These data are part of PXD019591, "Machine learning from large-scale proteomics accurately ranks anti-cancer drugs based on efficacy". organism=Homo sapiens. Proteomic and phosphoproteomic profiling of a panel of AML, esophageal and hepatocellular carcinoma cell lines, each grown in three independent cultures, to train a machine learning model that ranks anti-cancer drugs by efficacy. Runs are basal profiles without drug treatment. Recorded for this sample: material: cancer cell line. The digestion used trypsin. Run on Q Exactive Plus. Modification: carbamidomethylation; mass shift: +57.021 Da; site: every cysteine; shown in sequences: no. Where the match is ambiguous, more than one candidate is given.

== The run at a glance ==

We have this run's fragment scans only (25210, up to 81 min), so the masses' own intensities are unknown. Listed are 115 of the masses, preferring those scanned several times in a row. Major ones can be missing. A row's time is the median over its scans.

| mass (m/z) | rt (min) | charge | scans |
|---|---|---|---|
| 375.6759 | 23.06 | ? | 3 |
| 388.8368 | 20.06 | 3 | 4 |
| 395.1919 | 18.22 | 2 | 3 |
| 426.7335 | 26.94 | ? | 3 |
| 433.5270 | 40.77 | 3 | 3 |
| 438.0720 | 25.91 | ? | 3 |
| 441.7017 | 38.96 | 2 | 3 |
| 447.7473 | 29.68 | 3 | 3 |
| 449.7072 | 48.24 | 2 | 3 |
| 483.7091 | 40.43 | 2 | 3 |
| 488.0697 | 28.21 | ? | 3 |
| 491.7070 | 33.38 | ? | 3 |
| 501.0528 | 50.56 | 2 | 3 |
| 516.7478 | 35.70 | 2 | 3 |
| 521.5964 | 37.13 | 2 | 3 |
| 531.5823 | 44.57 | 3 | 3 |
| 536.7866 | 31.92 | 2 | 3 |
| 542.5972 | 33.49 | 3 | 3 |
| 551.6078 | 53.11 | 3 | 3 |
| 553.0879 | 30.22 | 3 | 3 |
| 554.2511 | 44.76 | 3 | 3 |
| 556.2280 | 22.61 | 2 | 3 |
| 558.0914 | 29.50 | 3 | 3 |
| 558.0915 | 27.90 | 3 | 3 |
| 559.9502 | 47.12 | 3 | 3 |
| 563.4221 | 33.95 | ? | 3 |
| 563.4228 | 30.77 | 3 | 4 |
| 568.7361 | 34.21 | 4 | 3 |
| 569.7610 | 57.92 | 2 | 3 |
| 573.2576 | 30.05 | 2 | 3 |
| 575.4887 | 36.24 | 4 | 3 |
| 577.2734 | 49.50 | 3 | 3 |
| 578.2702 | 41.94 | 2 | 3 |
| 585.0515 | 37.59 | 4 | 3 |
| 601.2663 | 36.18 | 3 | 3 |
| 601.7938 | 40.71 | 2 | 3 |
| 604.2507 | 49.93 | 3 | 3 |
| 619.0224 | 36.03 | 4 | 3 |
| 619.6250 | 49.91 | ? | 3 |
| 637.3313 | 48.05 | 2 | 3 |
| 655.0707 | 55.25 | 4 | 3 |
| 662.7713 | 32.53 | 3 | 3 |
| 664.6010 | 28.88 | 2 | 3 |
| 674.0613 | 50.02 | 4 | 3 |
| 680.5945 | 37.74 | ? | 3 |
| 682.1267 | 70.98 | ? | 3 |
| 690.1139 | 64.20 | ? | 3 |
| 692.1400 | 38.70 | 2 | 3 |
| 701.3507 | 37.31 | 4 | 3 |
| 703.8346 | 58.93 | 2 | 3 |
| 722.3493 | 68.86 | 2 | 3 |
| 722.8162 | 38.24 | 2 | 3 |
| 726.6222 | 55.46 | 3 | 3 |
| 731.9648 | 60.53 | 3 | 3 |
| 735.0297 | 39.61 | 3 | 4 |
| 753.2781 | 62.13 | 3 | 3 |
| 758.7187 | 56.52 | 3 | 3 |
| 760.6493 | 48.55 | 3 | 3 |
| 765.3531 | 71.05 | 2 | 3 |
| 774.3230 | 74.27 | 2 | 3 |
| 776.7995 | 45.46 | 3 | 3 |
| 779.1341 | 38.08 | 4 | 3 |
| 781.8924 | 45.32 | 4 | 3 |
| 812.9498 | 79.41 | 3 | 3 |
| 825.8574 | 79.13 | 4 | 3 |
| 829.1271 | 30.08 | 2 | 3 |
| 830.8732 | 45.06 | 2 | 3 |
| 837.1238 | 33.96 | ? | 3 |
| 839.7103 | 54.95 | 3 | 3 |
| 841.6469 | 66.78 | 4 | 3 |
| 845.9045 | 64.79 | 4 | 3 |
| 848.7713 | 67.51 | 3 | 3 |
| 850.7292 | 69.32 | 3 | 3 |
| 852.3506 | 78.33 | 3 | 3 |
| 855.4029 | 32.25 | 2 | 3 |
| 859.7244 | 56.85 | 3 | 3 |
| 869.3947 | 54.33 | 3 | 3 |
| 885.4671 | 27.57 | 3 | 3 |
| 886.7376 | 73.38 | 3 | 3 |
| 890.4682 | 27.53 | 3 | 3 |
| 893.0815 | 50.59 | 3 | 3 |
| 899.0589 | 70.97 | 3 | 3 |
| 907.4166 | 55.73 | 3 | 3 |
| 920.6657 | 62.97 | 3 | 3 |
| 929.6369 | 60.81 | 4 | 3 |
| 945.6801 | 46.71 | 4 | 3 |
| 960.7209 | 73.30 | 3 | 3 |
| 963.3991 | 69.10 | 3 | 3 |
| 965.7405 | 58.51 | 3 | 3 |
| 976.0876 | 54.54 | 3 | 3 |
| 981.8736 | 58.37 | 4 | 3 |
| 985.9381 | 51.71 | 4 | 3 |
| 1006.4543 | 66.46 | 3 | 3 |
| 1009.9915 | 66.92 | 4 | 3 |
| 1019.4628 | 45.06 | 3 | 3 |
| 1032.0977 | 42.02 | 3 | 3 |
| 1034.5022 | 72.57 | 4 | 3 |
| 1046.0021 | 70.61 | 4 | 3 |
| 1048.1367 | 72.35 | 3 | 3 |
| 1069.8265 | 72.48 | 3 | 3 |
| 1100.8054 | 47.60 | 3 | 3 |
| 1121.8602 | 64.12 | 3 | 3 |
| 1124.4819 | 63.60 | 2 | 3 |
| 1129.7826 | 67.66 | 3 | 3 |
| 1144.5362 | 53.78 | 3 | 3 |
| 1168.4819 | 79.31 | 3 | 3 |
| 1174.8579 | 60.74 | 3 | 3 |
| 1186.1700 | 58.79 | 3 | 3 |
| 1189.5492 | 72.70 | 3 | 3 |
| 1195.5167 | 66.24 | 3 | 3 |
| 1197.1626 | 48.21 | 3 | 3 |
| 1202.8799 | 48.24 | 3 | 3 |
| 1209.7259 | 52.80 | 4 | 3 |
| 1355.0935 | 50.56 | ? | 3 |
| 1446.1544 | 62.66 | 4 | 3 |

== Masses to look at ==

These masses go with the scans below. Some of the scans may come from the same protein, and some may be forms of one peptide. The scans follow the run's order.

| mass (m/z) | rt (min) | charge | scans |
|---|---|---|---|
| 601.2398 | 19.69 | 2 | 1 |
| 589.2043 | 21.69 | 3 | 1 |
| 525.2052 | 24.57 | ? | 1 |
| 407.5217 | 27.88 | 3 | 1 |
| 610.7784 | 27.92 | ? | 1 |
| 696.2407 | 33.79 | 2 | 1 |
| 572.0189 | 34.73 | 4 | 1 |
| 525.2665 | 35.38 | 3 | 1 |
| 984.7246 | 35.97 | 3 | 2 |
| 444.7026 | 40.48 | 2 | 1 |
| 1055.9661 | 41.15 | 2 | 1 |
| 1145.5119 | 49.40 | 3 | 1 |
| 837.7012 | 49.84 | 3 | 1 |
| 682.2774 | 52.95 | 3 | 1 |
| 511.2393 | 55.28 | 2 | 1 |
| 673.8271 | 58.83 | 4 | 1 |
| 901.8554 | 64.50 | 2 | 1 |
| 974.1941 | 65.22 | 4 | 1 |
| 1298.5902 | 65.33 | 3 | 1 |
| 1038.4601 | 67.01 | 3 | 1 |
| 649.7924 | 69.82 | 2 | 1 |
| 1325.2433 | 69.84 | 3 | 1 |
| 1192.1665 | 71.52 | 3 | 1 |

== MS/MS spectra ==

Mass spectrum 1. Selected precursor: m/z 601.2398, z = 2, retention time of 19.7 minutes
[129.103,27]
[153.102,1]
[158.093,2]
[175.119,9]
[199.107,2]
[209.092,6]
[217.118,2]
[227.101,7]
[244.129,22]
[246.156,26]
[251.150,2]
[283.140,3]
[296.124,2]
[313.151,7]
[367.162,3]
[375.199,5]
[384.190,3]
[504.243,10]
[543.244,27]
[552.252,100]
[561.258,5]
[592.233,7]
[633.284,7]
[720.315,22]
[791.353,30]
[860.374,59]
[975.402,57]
Putative peptide: KDS(+79.97)ASEEEAR (0.99)
Protein: Cell growth-regulating nucleolar protein (LYAR, Q9NX58)
Peak annotations:
158.093,y(1)-17
175.119,y(1)
227.101,b(2)-17
244.129,b(2)
246.156,y(2)
313.151,b(3)-98
375.199,y(3)
384.190,b(4)-98
504.243,y(4)
552.252,p-98^2
592.233,p-18^2
633.284,y(5)
720.315,y(6)
791.353,y(7)
860.374,y(8)-98
975.402,y(9)-98

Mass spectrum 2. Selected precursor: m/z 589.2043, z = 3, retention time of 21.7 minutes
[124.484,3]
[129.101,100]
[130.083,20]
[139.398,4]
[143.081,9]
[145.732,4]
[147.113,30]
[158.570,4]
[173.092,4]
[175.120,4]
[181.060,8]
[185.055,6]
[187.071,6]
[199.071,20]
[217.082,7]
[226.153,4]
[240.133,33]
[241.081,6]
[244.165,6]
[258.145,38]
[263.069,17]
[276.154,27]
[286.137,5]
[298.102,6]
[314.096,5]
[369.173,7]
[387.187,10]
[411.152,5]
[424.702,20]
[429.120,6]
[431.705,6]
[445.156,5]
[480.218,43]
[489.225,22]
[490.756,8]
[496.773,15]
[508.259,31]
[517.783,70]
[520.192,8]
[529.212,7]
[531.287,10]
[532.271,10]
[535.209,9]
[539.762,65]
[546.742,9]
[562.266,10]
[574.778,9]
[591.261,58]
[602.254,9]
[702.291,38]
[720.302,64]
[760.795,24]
Putative peptide: M(+15.99)DS(+79.97)DEDEKEGEEEK (0.99)
Protein: Protein IWS1 homolog (IWS1, Q96ST2)
Peak annotations:
129.101,y(1)-18
147.113,y(1)
187.071,int. EG
199.071,b(2)-64
258.145,y(2)-18
263.069,b(2)
276.154,y(2)
387.187,y(3)-18
424.702,y(7)^2
445.156,int. EGEE
480.218,y(8)-18^2
489.225,y(8)^2
546.742,y(9)^2
591.261,y(5)
602.254,y(10)-18^2
702.291,y(6)-18
720.302,y(6)
760.795,y(13)-98^2

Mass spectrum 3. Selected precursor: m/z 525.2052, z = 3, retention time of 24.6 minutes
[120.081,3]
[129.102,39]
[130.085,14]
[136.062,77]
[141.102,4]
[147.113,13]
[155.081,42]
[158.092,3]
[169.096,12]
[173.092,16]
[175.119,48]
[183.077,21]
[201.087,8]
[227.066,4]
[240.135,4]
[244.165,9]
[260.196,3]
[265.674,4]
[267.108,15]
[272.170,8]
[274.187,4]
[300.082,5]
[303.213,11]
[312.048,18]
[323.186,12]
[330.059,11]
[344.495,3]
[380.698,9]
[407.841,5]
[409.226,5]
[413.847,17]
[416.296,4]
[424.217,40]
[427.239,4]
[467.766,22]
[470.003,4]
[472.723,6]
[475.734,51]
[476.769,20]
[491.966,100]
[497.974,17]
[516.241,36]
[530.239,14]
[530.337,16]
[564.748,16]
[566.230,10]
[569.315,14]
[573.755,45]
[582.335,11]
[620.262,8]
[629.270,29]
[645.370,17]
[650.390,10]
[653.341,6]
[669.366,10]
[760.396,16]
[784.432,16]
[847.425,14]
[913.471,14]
Putative peptide: EAEDS(+79.97)DSDDNIKR (0.99)
Protein: Protein IWS1 homolog (IWS1, Q96ST2)
Peak annotations:
158.092,y(1)-17
173.092,a(2)
175.119,y(1)
183.077,b(2)-18
201.087,b(2)
265.674,y(4)^2
303.213,y(2)
323.186,y(5)^2
380.698,y(6)^2
416.296,y(3)
424.217,y(7)^2
472.723,y(8)-18^2
516.241,y(9)-98^2
530.337,y(4)
573.755,y(10)-98^2
645.370,y(5)
760.396,y(6)
847.425,y(7)

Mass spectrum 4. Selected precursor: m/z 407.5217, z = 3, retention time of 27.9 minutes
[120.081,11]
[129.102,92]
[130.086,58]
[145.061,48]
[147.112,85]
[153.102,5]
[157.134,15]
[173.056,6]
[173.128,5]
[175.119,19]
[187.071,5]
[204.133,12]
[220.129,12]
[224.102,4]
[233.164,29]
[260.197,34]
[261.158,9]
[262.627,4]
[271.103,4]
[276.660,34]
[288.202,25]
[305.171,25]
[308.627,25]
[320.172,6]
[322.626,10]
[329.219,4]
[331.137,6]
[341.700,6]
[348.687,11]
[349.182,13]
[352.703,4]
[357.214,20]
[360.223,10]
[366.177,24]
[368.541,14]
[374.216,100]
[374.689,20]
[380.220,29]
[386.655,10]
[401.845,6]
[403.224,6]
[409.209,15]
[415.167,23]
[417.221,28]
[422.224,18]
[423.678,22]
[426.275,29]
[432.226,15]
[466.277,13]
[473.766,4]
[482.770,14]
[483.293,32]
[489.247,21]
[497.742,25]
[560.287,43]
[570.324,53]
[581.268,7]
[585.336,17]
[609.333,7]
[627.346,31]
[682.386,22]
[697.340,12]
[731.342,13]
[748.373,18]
Putative peptide: KDS(+79.97)IHAGGPMK (0.99)
Protein: Serine/threonine-protein phosphatase 2B catalytic subunit gamma isoform (PPP3CC, P48454)
Peak annotations:
129.102,y(1)-18
130.086,y(1)-17
147.112,y(1)
322.626,b(5)-17^2
331.137,b(5)^2
374.689,b(8)-98^2
386.655,b(7)-17^2
401.845,p-17^3
415.167,b(8)-17^2
423.678,b(8)^2
432.226,y(4)
489.247,y(5)
497.742,y(10)-98^2
560.287,y(6)
697.340,y(7)
748.373,b(8)-98

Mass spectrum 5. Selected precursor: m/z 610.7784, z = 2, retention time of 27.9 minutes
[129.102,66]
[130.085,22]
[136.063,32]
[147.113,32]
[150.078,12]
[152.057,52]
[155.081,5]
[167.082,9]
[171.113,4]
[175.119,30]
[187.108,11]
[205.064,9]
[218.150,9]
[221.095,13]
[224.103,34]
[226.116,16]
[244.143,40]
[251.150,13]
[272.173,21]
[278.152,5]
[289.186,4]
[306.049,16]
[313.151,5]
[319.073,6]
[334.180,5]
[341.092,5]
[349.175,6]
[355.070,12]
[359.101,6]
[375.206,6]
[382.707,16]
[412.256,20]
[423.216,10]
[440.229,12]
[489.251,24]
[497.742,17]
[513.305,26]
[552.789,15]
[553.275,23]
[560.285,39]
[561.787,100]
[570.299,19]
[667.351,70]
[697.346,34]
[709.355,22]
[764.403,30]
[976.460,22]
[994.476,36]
Same neutral mass as scan 4, in a different charge state and at about the same time. The peaks in common include scan 4's y(1), y(5), y(6) and y(7).
Putative peptide: KDS(+79.97)IHAGGPMK (0.99)
Protein: Serine/threonine-protein phosphatase 2B catalytic subunit gamma isoform (PPP3CC, P48454)
Peak annotations:
129.102,y(1)-18
130.085,y(1)-17
147.113,y(1)
226.116,b(2)-18
278.152,y(2)
313.151,b(3)-98
349.175,y(7)^2
375.206,y(3)
423.216,b(9)-98^2
440.229,y(9)-98^2
489.251,y(5)
497.742,y(10)-98^2
560.285,y(6)
561.787,p-98^2
697.346,y(7)
976.460,b(10)-98
994.476,y(10)-98

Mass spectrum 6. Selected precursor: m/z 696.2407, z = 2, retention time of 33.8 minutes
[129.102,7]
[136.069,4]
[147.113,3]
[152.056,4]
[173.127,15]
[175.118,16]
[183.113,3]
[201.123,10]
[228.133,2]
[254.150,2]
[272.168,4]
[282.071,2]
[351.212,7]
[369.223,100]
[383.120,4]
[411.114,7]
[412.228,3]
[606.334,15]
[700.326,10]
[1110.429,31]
Putative peptide: IS(+79.97)DS(+79.97)ESEDPPR (0.80); ISDS(+79.97)ES(+79.97)EDPPR (0.15)
Localization is not certain.
Protein: Protein IWS1 homolog (IWS1, Q96ST2)
Peak annotations (best match):
175.118,y(1)
183.113,b(2)-98
272.168,y(2)
351.212,y(3)-18
369.223,y(3)
700.326,y(6)

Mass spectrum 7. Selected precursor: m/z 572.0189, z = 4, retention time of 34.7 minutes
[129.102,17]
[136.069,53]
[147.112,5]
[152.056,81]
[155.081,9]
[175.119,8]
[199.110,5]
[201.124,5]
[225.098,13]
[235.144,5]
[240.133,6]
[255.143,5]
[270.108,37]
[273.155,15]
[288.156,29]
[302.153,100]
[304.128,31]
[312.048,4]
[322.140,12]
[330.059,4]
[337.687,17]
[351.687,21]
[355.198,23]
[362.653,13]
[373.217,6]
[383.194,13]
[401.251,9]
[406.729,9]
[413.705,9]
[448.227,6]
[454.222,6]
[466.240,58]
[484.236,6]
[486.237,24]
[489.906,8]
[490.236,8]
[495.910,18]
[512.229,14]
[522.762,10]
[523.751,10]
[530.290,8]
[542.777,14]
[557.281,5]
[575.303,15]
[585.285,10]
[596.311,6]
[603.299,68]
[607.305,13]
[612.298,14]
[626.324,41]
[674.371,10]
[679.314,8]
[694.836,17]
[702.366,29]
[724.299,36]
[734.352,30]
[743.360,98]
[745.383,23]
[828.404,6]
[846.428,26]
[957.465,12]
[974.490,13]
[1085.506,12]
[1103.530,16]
Putative peptide: HSIQHVPGDIEQTSQEKGS(+79.97)K (0.98)
Protein: Rap guanine nucleotide exchange factor 6 (RAPGEF6, Q8TEU7)
Peak annotations:
129.102,y(1)-18
147.112,y(1)
155.081,int. PG
201.124,int. SI
225.098,b(2)
270.108,int. PGD
273.155,y(3)-98
302.153,b(5)^2
351.687,b(6)^2
383.194,int. PGDI
401.251,y(4)-98
448.227,b(4)-18
466.240,b(4)
486.237,b(9)^2
530.290,y(5)-98
542.777,b(10)^2
575.303,a(5)
585.285,b(5)-18
603.299,b(5)
607.305,b(11)^2
674.371,a(6)
694.836,y(13)-98^2
702.366,b(6)
743.360,y(14)-98^2
745.383,y(7)-98
846.428,y(8)-98
974.490,y(9)-98
1103.530,y(10)-98

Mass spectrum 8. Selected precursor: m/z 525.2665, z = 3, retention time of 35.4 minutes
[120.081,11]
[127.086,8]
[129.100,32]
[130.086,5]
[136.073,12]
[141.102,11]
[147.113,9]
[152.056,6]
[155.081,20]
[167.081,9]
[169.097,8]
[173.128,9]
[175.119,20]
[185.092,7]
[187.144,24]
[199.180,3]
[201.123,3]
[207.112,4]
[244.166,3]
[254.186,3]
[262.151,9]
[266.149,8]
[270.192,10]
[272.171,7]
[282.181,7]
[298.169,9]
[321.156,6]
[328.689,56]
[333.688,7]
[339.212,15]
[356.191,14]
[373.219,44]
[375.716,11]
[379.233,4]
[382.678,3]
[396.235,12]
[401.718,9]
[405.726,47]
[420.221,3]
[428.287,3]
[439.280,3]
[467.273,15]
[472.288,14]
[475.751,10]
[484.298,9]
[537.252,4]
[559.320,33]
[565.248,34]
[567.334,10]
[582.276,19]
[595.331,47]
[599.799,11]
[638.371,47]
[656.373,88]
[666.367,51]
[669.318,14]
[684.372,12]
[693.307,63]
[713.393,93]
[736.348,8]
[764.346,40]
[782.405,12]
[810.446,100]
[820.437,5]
Putative peptide: RLS(+79.97)GAQAPGPSVPTR (0.99)
Protein: Alpha-protein kinase 3 (ALPK3, Q96L96)
Peak annotations:
127.086,b(2)-17^2
141.102,int. AP-28
155.081,int. PG
167.081,int. PS-18
169.097,int. AP
175.119,y(1)
185.092,int. PS
270.192,b(2)
298.169,b(6)-98^2
328.689,y(6)^2
333.688,b(7)-98^2
339.212,b(3)-98
356.191,y(3)-17
373.219,y(3)
382.678,b(7)^2
396.235,b(4)-98
405.726,y(8)^2
467.273,b(5)-98
472.288,y(4)
537.252,a(5)
559.320,y(5)
565.248,b(5)
595.331,b(6)-98
656.373,y(6)
666.367,b(7)-98
693.307,b(6)
713.393,y(7)
736.348,a(7)
764.346,b(7)
810.446,y(8)
820.437,b(9)-98

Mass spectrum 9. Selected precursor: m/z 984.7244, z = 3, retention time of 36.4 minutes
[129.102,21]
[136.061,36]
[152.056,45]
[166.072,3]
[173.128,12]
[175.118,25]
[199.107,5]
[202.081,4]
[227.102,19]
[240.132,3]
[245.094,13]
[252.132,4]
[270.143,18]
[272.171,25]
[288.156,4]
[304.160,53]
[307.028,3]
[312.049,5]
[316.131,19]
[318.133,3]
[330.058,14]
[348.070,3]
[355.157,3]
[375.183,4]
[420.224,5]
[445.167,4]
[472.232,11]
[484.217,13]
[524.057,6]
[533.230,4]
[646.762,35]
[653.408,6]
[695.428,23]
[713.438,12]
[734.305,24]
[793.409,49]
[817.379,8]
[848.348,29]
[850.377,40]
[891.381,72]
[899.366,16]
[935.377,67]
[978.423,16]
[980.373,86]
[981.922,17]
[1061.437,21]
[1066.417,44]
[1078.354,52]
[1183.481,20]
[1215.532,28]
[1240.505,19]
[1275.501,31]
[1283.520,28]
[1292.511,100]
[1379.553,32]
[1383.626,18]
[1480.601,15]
Putative peptide: SSLSNNECGS(+79.97)LDKTSPEMSNSNNDER (0.90)
Protein: Telomere-associated protein RIF1 (RIF1, Q5UIP0)
Peak annotations:
175.118,y(1)
199.107,int. PE-28
202.081,int. SN
227.102,int. PE
270.143,b(3)-18
288.156,b(3)
304.160,y(2)
375.183,b(4)
445.167,int. SNNE
533.230,y(4)
646.762,y(11)^2
734.305,y(6)
848.348,y(7)
935.377,y(8)
981.922,y(18)-98^2
1066.417,y(9)
1183.481,y(21)-98^2
1240.505,y(22)-98^2
1275.501,y(11)-17
1292.511,y(11)
1379.553,y(12)
1480.601,y(13)

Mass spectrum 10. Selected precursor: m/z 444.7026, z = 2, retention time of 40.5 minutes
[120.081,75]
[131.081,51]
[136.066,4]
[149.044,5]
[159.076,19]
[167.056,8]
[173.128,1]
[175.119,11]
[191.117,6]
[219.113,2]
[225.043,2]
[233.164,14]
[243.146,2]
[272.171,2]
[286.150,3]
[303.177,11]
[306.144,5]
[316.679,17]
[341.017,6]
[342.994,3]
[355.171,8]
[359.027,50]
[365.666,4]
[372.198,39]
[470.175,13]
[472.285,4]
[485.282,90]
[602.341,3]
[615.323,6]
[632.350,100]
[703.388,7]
Putative peptide: SAFLS(+79.97)QR (0.99)
Protein: Nuclear pore complex protein Nup214 (NUP214, P35658)
Peak annotations:
120.081,F immonium
131.081,a(2)
159.076,b(2)
175.119,y(1)
191.117,int. AF-28
219.113,int. AF
243.146,y(4)-98^2
286.150,y(2)-17
303.177,y(2)
306.144,b(3)
316.679,y(5)-98^2
365.666,y(5)^2
372.198,y(3)-98
470.175,y(3)
485.282,y(4)-98
632.350,y(5)-98
703.388,y(6)-98

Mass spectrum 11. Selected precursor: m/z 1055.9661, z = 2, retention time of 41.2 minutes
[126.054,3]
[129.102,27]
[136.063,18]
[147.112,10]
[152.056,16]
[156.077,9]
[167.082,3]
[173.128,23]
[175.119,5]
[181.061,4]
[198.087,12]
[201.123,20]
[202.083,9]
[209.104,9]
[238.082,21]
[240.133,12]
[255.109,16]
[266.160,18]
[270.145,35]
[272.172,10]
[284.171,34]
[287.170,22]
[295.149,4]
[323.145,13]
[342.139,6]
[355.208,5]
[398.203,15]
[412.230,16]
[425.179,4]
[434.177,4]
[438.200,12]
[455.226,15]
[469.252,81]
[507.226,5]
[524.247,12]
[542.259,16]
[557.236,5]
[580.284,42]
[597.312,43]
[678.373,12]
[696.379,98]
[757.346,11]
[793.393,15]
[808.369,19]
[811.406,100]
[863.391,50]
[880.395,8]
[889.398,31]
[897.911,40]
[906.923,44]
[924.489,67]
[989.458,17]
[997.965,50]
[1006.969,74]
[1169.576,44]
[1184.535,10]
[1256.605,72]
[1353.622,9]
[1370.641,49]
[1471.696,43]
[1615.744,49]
Putative peptide: SLS(+79.97)QGSTNSNMLDVQGGAHK (0.99)
Protein: Rap guanine nucleotide exchange factor 6 (RAPGEF6, Q8TEU7)
Peak annotations:
129.102,y(1)-18
147.112,y(1)
173.128,a(2)
201.123,b(2)
202.083,int. NS
209.104,int. AH
266.160,y(2)-18
270.145,b(3)-98
284.171,y(2)
323.145,int. GGAH
355.208,y(3)
398.203,b(4)-98
412.230,y(4)
455.226,b(5)-98
469.252,y(5)
542.259,b(6)-98
580.284,y(6)-17
597.312,y(6)
696.379,y(7)
757.346,b(8)-98
793.393,y(8)-18
811.406,y(8)
906.923,y(18)-98^2
924.489,y(9)
1006.969,p-98^2
1169.576,y(11)
1256.605,y(12)
1353.622,y(13)-17
1370.641,y(13)
1471.696,y(14)
1615.744,y(16)

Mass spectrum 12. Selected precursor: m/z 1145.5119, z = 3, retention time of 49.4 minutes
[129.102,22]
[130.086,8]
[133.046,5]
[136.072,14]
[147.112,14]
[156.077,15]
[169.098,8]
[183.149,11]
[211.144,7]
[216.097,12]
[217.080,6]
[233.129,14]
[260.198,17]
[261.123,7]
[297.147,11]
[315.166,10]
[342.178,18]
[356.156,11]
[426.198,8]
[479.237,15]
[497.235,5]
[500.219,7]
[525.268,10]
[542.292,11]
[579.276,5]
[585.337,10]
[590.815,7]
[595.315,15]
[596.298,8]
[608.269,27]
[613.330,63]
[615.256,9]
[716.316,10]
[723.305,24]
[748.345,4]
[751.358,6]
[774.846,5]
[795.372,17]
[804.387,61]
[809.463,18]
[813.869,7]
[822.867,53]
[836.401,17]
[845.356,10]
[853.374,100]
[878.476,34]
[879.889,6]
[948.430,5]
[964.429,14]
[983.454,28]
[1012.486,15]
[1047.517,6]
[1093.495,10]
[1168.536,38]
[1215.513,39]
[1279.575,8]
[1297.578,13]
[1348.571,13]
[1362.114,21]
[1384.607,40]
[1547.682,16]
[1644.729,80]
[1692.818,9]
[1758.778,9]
Putative peptide: KADVQAPVS(+79.97)PSETSQANPYSEGQFLDEHHSV (0.70); KADVQAPVSPSETS(+79.97)QANPYSEGQFLDEHHSV (0.15); KADVQAPVSPSET(+79.97)SQANPYSEGQFLDEHHSV (0.05); KADVQAPVSPS(+79.97)ETSQANPYSEGQFLDEHHSV (0.05)
Localization is not certain.
Protein: Telomere-associated protein RIF1 (RIF1, Q5UIP0)
Peak annotations (best match):
169.098,int. AP
216.097,int. SQ
217.080,int. SE
233.129,int. PY-28
261.123,int. PY
315.166,b(3)
342.178,y(3)
479.237,y(4)
525.268,b(5)-17
542.292,b(5)
585.337,a(6)
595.315,b(6)-18
596.298,b(6)-17
613.330,b(6)
723.305,y(6)
813.869,y(14)-18^2
822.867,y(14)^2
878.476,b(9)-98
879.889,y(15)^2
983.454,y(8)
1093.495,y(9)-18
1168.536,y(10)
1279.575,y(11)-18
1297.578,y(11)
1384.607,y(12)
1547.682,y(13)
1644.729,y(14)
1692.818,b(17)-98
1758.778,y(15)

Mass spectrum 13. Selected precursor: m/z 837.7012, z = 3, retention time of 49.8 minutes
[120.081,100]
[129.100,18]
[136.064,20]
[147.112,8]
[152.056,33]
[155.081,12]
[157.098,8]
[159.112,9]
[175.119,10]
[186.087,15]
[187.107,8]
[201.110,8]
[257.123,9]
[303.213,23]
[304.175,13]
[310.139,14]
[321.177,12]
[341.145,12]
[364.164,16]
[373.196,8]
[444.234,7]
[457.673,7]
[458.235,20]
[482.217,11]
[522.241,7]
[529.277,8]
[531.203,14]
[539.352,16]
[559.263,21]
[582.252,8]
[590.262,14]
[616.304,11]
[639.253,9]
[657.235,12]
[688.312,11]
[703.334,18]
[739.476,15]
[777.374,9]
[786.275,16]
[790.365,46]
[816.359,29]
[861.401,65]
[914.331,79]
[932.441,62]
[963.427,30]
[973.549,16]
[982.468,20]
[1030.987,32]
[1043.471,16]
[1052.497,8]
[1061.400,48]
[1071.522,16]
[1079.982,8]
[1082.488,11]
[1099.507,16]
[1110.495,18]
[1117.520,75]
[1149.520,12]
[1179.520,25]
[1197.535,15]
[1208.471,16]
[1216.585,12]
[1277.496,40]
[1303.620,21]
Putative peptide: RFS(+79.97)ADEQFFSVGQAASSSAHSSK (0.99)
Protein: Phosphorylase b kinase regulatory subunit alpha, liver isoform (PHKA2, P46019)
Peak annotations:
120.081,F immonium
129.100,y(1)-18
147.112,y(1)
157.098,int. VG
159.112,int. SV-28
186.087,int. GQ
187.107,int. SV
257.123,int. GQA
304.175,b(2)
321.177,y(3)
373.196,b(3)-98
444.234,b(4)-98
457.673,b(7)^2
458.235,y(4)
482.217,b(8)-98^2
522.241,y(11)-17^2
529.277,y(5)
531.203,b(8)^2
559.263,y(12)^2
616.304,y(6)
639.253,b(10)-18^2
657.235,b(5)
703.334,y(7)
786.275,b(6)
790.365,y(8)
816.359,b(7)-98
861.401,y(9)
914.331,b(7)
932.441,y(10)
963.427,b(8)-98
1043.471,y(11)-17
1061.400,b(8)
1099.507,y(12)-18
1110.495,b(9)-98
1117.520,y(12)
1197.535,b(10)-98
1208.471,b(9)
1216.585,y(13)
1277.496,b(10)-18
1303.620,y(14)

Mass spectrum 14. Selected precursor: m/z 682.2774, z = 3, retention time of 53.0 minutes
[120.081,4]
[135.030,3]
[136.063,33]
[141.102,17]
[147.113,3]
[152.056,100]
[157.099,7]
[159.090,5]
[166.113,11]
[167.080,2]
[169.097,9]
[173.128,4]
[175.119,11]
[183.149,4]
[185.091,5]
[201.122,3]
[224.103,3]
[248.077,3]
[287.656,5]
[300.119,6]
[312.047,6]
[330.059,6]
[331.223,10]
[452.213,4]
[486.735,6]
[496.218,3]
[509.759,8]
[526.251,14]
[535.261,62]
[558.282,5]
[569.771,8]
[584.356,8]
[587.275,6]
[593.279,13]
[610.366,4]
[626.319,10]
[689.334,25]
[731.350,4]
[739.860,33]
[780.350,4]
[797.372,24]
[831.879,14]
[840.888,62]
Putative peptide: APS(+79.97)DTGSLS(+79.97)PPWDQDRR (0.70); APSDTGS(+79.97)LS(+79.97)PPWDQDRR (0.15); APSDT(+79.97)GSLS(+79.97)PPWDQDRR (0.15)
Localization is not certain.
Protein: Melanoma inhibitory activity protein 2 (MIA2, Q96PC5)
Peak annotations (best match):
141.102,a(2)
159.090,W immonium
166.113,y(2)^2
169.097,b(2)
175.119,y(1)
287.656,y(4)^2
331.223,y(2)
486.735,y(7)^2
496.218,int. PPWD
526.251,y(8)-18^2
535.261,y(8)^2
569.771,y(9)-98^2
626.319,y(10)-98^2
689.334,y(5)

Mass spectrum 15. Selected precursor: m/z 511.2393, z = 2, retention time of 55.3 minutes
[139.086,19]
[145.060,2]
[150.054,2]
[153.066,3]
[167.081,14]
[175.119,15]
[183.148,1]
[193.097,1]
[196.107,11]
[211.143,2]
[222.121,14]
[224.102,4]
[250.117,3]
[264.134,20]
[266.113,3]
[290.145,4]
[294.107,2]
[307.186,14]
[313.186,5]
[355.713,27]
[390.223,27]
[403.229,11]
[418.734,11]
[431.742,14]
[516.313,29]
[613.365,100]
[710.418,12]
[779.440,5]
Putative peptide: GSPS(+79.97)PVELR (0.90); GSS(+79.97)PPVELR (0.05)
The order of two neighbouring residues is in doubt.
Protein: Histone deacetylase 5 (HDAC5, Q9UQL6)
Peak annotations (best match):
145.060,b(2)
175.119,y(1)
224.102,b(3)-18
307.186,y(5)^2
390.223,y(7)-98^2
516.313,y(4)
613.365,y(5)
779.440,y(7)-98

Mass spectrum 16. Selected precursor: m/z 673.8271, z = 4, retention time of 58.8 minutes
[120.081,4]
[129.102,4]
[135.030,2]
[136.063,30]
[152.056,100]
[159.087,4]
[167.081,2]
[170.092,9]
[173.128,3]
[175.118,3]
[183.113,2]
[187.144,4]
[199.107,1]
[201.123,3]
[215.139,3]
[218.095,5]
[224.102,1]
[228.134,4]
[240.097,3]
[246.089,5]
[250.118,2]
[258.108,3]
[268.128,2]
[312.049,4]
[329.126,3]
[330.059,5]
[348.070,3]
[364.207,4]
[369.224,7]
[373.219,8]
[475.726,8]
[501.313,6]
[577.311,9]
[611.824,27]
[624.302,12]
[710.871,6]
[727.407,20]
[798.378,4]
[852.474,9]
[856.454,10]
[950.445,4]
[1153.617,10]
Putative peptide: NMTVEQLLTGSPTS(+79.97)PTVEPEKPTR (0.85)
Protein: (E3-independent) E2 ubiquitin-conjugating enzyme (UBE2O, Q9C0C9)
Peak annotations:
175.118,y(1)
218.095,a(2)
246.089,b(2)
329.126,b(3)-18
364.207,y(6)^2
373.219,y(3)
501.313,y(4)
577.311,y(10)^2
611.824,y(11)-98^2
710.871,y(13)-98^2
727.407,y(6)
798.378,b(7)-18
856.454,y(7)
1153.617,y(10)

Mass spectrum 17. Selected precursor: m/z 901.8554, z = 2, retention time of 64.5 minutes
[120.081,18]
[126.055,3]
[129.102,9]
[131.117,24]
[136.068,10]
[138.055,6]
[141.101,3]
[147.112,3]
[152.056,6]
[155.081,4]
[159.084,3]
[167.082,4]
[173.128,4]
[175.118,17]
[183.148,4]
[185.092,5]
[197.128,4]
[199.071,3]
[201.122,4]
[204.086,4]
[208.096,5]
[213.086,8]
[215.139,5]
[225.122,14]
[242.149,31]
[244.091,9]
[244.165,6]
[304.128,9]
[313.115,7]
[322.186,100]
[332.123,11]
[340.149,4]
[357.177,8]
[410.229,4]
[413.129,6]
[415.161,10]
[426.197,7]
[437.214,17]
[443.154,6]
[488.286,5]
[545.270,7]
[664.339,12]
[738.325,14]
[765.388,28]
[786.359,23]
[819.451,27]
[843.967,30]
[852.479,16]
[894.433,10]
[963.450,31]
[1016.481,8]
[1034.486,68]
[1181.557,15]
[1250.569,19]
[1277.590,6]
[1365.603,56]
Putative peptide: LQDS(+79.97)FAS(+79.97)ETNLDFR (0.99)
Protein: Nuclear pore complex protein Nup205 (NUP205, Q92621)
Peak annotations:
120.081,F immonium
175.118,y(1)
225.122,b(2)-17
242.149,b(2)
244.091,int. QD
322.186,y(2)
340.149,b(3)-17
357.177,b(3)
426.197,b(4)-98
437.214,y(3)
664.339,y(5)
765.388,y(6)
894.433,y(7)
963.450,y(8)-98
1034.486,y(9)-98
1181.557,y(10)-98

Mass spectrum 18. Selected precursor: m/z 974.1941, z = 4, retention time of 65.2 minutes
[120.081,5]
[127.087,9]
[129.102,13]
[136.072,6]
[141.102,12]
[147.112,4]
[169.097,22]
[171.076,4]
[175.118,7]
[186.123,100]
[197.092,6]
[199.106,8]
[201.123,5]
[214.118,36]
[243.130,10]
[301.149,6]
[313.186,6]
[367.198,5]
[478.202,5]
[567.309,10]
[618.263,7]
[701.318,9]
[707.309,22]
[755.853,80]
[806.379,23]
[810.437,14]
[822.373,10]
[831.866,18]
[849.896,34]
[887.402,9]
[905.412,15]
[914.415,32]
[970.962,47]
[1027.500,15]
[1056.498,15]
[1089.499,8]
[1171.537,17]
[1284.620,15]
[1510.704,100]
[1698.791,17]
Putative peptide: NVSTGS(+79.97)AENEEKSEVQAIIESTPELDMDKDLSGYK (0.35); NVSTGSAENEEKS(+79.97)EVQAIIESTPELDMDKDLSGYK (0.35); NVST(+79.97)GSAENEEKSEVQAIIESTPELDMDKDLSGYK (0.15)
Localization is not certain.
Protein: C-Jun-amino-terminal kinase-interacting protein 4 (SPAG9, O60271)
Peak annotations (best match):
129.102,y(1)-18
147.112,y(1)
186.123,a(2)
197.092,b(2)-17
199.106,int. TP
201.123,int. LS
214.118,b(2)
301.149,b(3)
313.186,int. QAI
367.198,y(3)
567.309,y(5)
755.853,y(13)^2
806.379,y(14)^2
810.437,y(7)
849.896,y(15)^2
905.412,y(16)-18^2
914.415,y(16)^2
970.962,y(17)^2
1027.500,y(18)^2
1056.498,y(9)
1171.537,y(10)
1284.620,y(11)
1510.704,y(13)
1698.791,y(15)

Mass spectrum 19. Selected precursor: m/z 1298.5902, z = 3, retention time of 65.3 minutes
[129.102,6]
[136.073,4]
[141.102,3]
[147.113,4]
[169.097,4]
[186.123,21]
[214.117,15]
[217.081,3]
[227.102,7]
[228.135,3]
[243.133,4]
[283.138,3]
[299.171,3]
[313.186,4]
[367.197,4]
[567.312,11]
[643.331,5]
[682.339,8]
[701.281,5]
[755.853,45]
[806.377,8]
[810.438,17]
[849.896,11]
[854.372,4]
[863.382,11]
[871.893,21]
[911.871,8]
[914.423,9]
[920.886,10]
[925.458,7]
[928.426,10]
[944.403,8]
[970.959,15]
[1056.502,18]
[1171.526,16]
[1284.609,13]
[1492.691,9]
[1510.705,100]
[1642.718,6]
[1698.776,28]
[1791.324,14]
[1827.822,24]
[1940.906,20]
Putative peptide: NVS(+79.97)TGSAENEEKSEVQAIIESTPELDMDKDLSGYK (0.35); NVSTGSAENEEKS(+79.97)EVQAIIESTPELDMDKDLSGYK (0.25); NVSTGS(+79.97)AENEEKSEVQAIIESTPELDMDKDLSGYK (0.25); NVST(+79.97)GSAENEEKSEVQAIIESTPELDMDKDLSGYK (0.10)
Localization is not certain.
Protein: C-Jun-amino-terminal kinase-interacting protein 4 (SPAG9, O60271)
Peak annotations (best match):
129.102,y(1)-18
136.073,Y immonium
147.113,y(1)
186.123,a(2)
214.117,b(2)
217.081,int. SE
227.102,int. PE
228.135,int. VQ
243.133,int. IE
283.138,b(3)-98
299.171,int. VQA
313.186,int. QAI
367.197,y(3)
567.312,y(5)
682.339,y(6)
701.281,int. PELDMD
755.853,y(13)^2
806.377,y(14)^2
810.438,y(7)
849.896,y(15)^2
871.893,b(17)-98^2
911.871,b(17)-18^2
914.423,y(16)^2
920.886,b(17)^2
925.458,y(8)
928.426,b(18)-98^2
970.959,y(17)^2
1056.502,y(9)
1171.526,y(10)
1284.609,y(11)
1492.691,y(13)-18
1510.705,y(13)
1698.776,y(15)
1827.822,y(16)
1940.906,y(17)

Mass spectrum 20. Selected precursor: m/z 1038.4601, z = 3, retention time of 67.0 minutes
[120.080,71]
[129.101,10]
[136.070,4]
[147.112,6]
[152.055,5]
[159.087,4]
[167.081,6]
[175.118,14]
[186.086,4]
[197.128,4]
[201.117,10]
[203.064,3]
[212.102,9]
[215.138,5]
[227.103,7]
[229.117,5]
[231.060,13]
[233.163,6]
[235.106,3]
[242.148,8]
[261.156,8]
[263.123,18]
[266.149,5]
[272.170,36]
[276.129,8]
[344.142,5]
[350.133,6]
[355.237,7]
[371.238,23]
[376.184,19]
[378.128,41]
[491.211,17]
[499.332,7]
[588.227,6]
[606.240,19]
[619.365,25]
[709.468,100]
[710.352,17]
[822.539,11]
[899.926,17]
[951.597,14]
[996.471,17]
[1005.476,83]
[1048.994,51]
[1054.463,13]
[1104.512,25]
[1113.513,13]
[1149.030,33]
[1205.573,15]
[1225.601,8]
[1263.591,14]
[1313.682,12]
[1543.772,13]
Putative peptide: DDFLDLAESPNAS(+79.97)DTECSDEIPLKVPR (0.90); DDFLDLAESPNASDT(+79.97)ECSDEIPLKVPR (0.05)
Localization is not certain.
Protein: GRAM domain-containing protein 4 (GRAMD4, Q6IC98)
Peak annotations (best match):
120.080,F immonium
175.118,y(1)
186.086,int. NA
197.128,int. VP
203.064,a(2)
212.102,int. PN
229.117,int. LD
231.060,b(2)
233.163,int. FL-28
261.156,int. FL
272.170,y(2)
350.133,a(3)
355.237,y(6)^2
371.238,y(3)
376.184,int. DFL
378.128,b(3)
491.211,b(4)
499.332,y(4)
588.227,b(5)-18
606.240,b(5)
709.468,y(6)
899.926,y(16)-98^2
951.597,y(8)
1005.476,y(18)-98^2
1048.994,y(19)-98^2
1054.463,y(18)^2
1113.513,y(20)-98^2
1149.030,y(21)-98^2
1205.573,y(22)-98^2
1313.682,y(11)
1543.772,y(13)

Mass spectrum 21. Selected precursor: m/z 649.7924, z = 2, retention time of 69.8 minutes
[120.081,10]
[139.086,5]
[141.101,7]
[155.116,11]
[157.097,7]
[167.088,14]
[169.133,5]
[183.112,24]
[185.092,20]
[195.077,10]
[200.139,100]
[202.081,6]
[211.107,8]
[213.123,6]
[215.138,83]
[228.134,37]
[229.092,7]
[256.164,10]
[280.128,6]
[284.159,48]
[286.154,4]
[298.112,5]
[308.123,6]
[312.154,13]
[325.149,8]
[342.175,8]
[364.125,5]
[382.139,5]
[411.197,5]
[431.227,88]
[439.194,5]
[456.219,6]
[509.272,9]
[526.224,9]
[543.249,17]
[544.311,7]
Putative peptide: NLNNSNLFS(+79.97)PV (0.99)
Protein: Nuclear pore complex protein Nup98-Nup96 (NUP98, P52948)
Peak annotations:
120.081,F immonium
200.139,a(2)
202.081,int. NS
211.107,b(2)-17
215.138,y(2)
228.134,b(2)
229.092,int. NN
284.159,y(3)-98
325.149,b(3)-17
342.175,b(3)
364.125,y(3)-18
382.139,y(3)
431.227,y(4)-98
439.194,b(4)-17
456.219,b(4)
526.224,b(5)-17
543.249,b(5)
544.311,y(5)-98

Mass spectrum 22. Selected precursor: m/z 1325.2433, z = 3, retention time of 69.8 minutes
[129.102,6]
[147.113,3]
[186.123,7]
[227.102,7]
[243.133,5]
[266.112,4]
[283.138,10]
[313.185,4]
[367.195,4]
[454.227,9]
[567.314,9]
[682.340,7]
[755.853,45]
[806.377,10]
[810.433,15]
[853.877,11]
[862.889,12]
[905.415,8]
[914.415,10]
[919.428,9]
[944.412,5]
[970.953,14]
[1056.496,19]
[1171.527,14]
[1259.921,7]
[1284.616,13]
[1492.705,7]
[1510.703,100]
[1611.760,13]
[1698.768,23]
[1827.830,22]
Putative peptide: NVS(+79.97)TGSAENEEKS(+79.97)EVQAIIESTPELDMDKDLSGYK (0.25); NVS(+79.97)TGS(+79.97)AENEEKSEVQAIIESTPELDMDKDLSGYK (0.25); NVSTGS(+79.97)AENEEKS(+79.97)EVQAIIESTPELDMDKDLSGYK (0.15); NVS(+79.97)T(+79.97)GSAENEEKSEVQAIIESTPELDMDKDLSGYK (0.10)
Localization is not certain.
Protein: C-Jun-amino-terminal kinase-interacting protein 4 (SPAG9, O60271), if the peptide is right
Peak annotations (best match):
129.102,y(1)-18
147.113,y(1)
186.123,a(2)
227.102,int. PE
243.133,int. IE
283.138,b(3)-98
313.185,int. QAI
367.195,y(3)
454.227,y(4)
567.314,y(5)
682.340,y(6)
755.853,y(13)^2
806.377,y(14)^2
810.433,y(7)
905.415,y(16)-18^2
914.415,y(16)^2
970.953,y(17)^2
1056.496,y(9)
1171.527,y(10)
1284.616,y(11)
1492.705,y(13)-18
1510.703,y(13)
1611.760,y(14)
1698.768,y(15)
1827.830,y(16)

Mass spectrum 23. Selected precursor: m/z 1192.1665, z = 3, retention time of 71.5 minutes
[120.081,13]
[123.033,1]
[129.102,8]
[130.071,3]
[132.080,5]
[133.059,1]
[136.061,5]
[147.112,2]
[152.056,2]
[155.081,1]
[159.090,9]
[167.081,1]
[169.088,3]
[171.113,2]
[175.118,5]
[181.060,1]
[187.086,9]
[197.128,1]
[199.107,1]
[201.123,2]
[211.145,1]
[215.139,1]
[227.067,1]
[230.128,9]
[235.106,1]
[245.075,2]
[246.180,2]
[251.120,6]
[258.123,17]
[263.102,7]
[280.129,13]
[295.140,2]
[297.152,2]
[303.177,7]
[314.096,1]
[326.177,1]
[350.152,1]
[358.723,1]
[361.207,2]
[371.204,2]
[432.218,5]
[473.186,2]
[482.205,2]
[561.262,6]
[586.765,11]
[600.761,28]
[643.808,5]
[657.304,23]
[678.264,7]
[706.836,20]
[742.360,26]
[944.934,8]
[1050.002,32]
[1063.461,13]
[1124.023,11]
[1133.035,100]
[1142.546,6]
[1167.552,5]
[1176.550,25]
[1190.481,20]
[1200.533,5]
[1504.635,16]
Putative peptide: AWLDEDS(+79.97)NLSPS(+79.97)PLRDLSGGLGGQEEEEEQR via the M+1 peak (0.50); AWLDEDS(+79.97)N(+0.98)LS(+79.97)PSPLRDLSGGLGGQEEEEEQR (0.25); AWLDEDSNLS(+79.97)PS(+79.97)PLRDLSGGLGGQEEEEEQR via the M+1 peak (0.10)
Protein: INO80 complex subunit B (INO80B, Q9C086)
Peak annotations (best match):
159.090,W immonium
171.113,int. GL
175.118,y(1)
201.123,int. LS
211.145,int. PL
227.067,int. DE-18
230.128,a(2)
245.075,int. DE
258.123,b(2)
303.177,y(2)
371.204,b(3)
432.218,y(3)
473.186,int. LDED
561.262,y(4)
944.934,y(17)^2
1050.002,y(19)^2
1133.035,y(21)-98^2
1176.550,y(22)-98^2
1190.481,y(10)
1200.533,b(23)-98^2
1504.635,y(14)

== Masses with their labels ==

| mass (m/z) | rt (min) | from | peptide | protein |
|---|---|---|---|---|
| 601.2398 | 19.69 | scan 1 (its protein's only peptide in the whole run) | KDS(+79.97)ASEEEAR | LYAR (rests on one peptide) |
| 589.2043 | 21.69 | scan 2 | M(+15.99)DS(+79.97)DEDEKEGEEEK | IWS1 |
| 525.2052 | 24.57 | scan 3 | EAEDS(+79.97)DSDDNIKR | IWS1 |
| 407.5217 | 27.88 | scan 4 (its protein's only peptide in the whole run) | KDS(+79.97)IHAGGPMK | PPP3CC (rests on one peptide) |
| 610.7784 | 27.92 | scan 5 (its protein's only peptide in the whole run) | KDS(+79.97)IHAGGPMK | PPP3CC (rests on one peptide) |
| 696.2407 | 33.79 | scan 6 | IS(+79.97)DS(+79.97)ESEDPPR (site uncertain) | IWS1 |
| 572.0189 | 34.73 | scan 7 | HSIQHVPGDIEQTSQEKGS(+79.97)K | RAPGEF6 |
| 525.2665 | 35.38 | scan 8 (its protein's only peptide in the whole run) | RLS(+79.97)GAQAPGPSVPTR | ALPK3 (rests on one peptide) |
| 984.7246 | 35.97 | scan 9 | SSLSNNECGS(+79.97)LDKTSPEMSNSNNDER | RIF1 |
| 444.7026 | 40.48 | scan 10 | SAFLS(+79.97)QR | NUP214 |
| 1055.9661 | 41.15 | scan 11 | SLS(+79.97)QGSTNSNMLDVQGGAHK | RAPGEF6 |
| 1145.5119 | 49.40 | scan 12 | KADVQAPVS(+79.97)PSETSQANPYSEGQFLDEHHSV (site uncertain) | RIF1 |
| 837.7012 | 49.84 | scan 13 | RFS(+79.97)ADEQFFSVGQAASSSAHSSK | PHKA2 |
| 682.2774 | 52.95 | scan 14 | APS(+79.97)DTGSLS(+79.97)PPWDQDRR (site uncertain) | MIA2 |
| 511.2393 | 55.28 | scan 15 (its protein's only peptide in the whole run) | GSPS(+79.97)PVELR | HDAC5 (rests on one peptide) |
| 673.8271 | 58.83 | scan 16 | NMTVEQLLTGSPTS(+79.97)PTVEPEKPTR | UBE2O |
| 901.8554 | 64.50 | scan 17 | LQDS(+79.97)FAS(+79.97)ETNLDFR | NUP205 |
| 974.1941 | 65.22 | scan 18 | NVSTGS(+79.97)AENEEKSEVQAIIESTPELDMDKDLSGYK (site uncertain) | SPAG9 |
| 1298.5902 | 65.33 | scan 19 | NVS(+79.97)TGSAENEEKSEVQAIIESTPELDMDKDLSGYK (site uncertain) | SPAG9 |
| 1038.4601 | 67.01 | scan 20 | DDFLDLAESPNAS(+79.97)DTECSDEIPLKVPR (site uncertain) | GRAMD4 |
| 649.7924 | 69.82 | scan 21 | NLNNSNLFS(+79.97)PV | NUP98 |
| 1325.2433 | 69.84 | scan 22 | NVS(+79.97)TGSAENEEKS(+79.97)EVQAIIESTPELDMDKDLSGYK (only a guess) | SPAG9, if the peptide is right |
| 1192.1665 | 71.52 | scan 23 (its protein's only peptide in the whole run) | AWLDEDS(+79.97)NLSPS(+79.97)PLRDLSGGLGGQEEEEEQR via the M+1 peak (modification uncertain) | INO80B (rests on one peptide) |

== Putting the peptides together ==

- Scans 2, 3 and 6: 3 peptides of Protein IWS1 homolog (IWS1, Q96ST2). These scans cover residues 247-257, 375-388 and 507-519 of its 819 residues.
- Scans 7 and 11: 2 peptides of Rap guanine nucleotide exchange factor 6 (RAPGEF6, Q8TEU7). These scans cover residues 643-662 and 1068-1087 of its 1601 residues.
- Scans 9 and 12: 2 peptides of Telomere-associated protein RIF1 (RIF1, Q5UIP0). These scans cover residues 1148-1173 and 1764-1794 of its 2472 residues.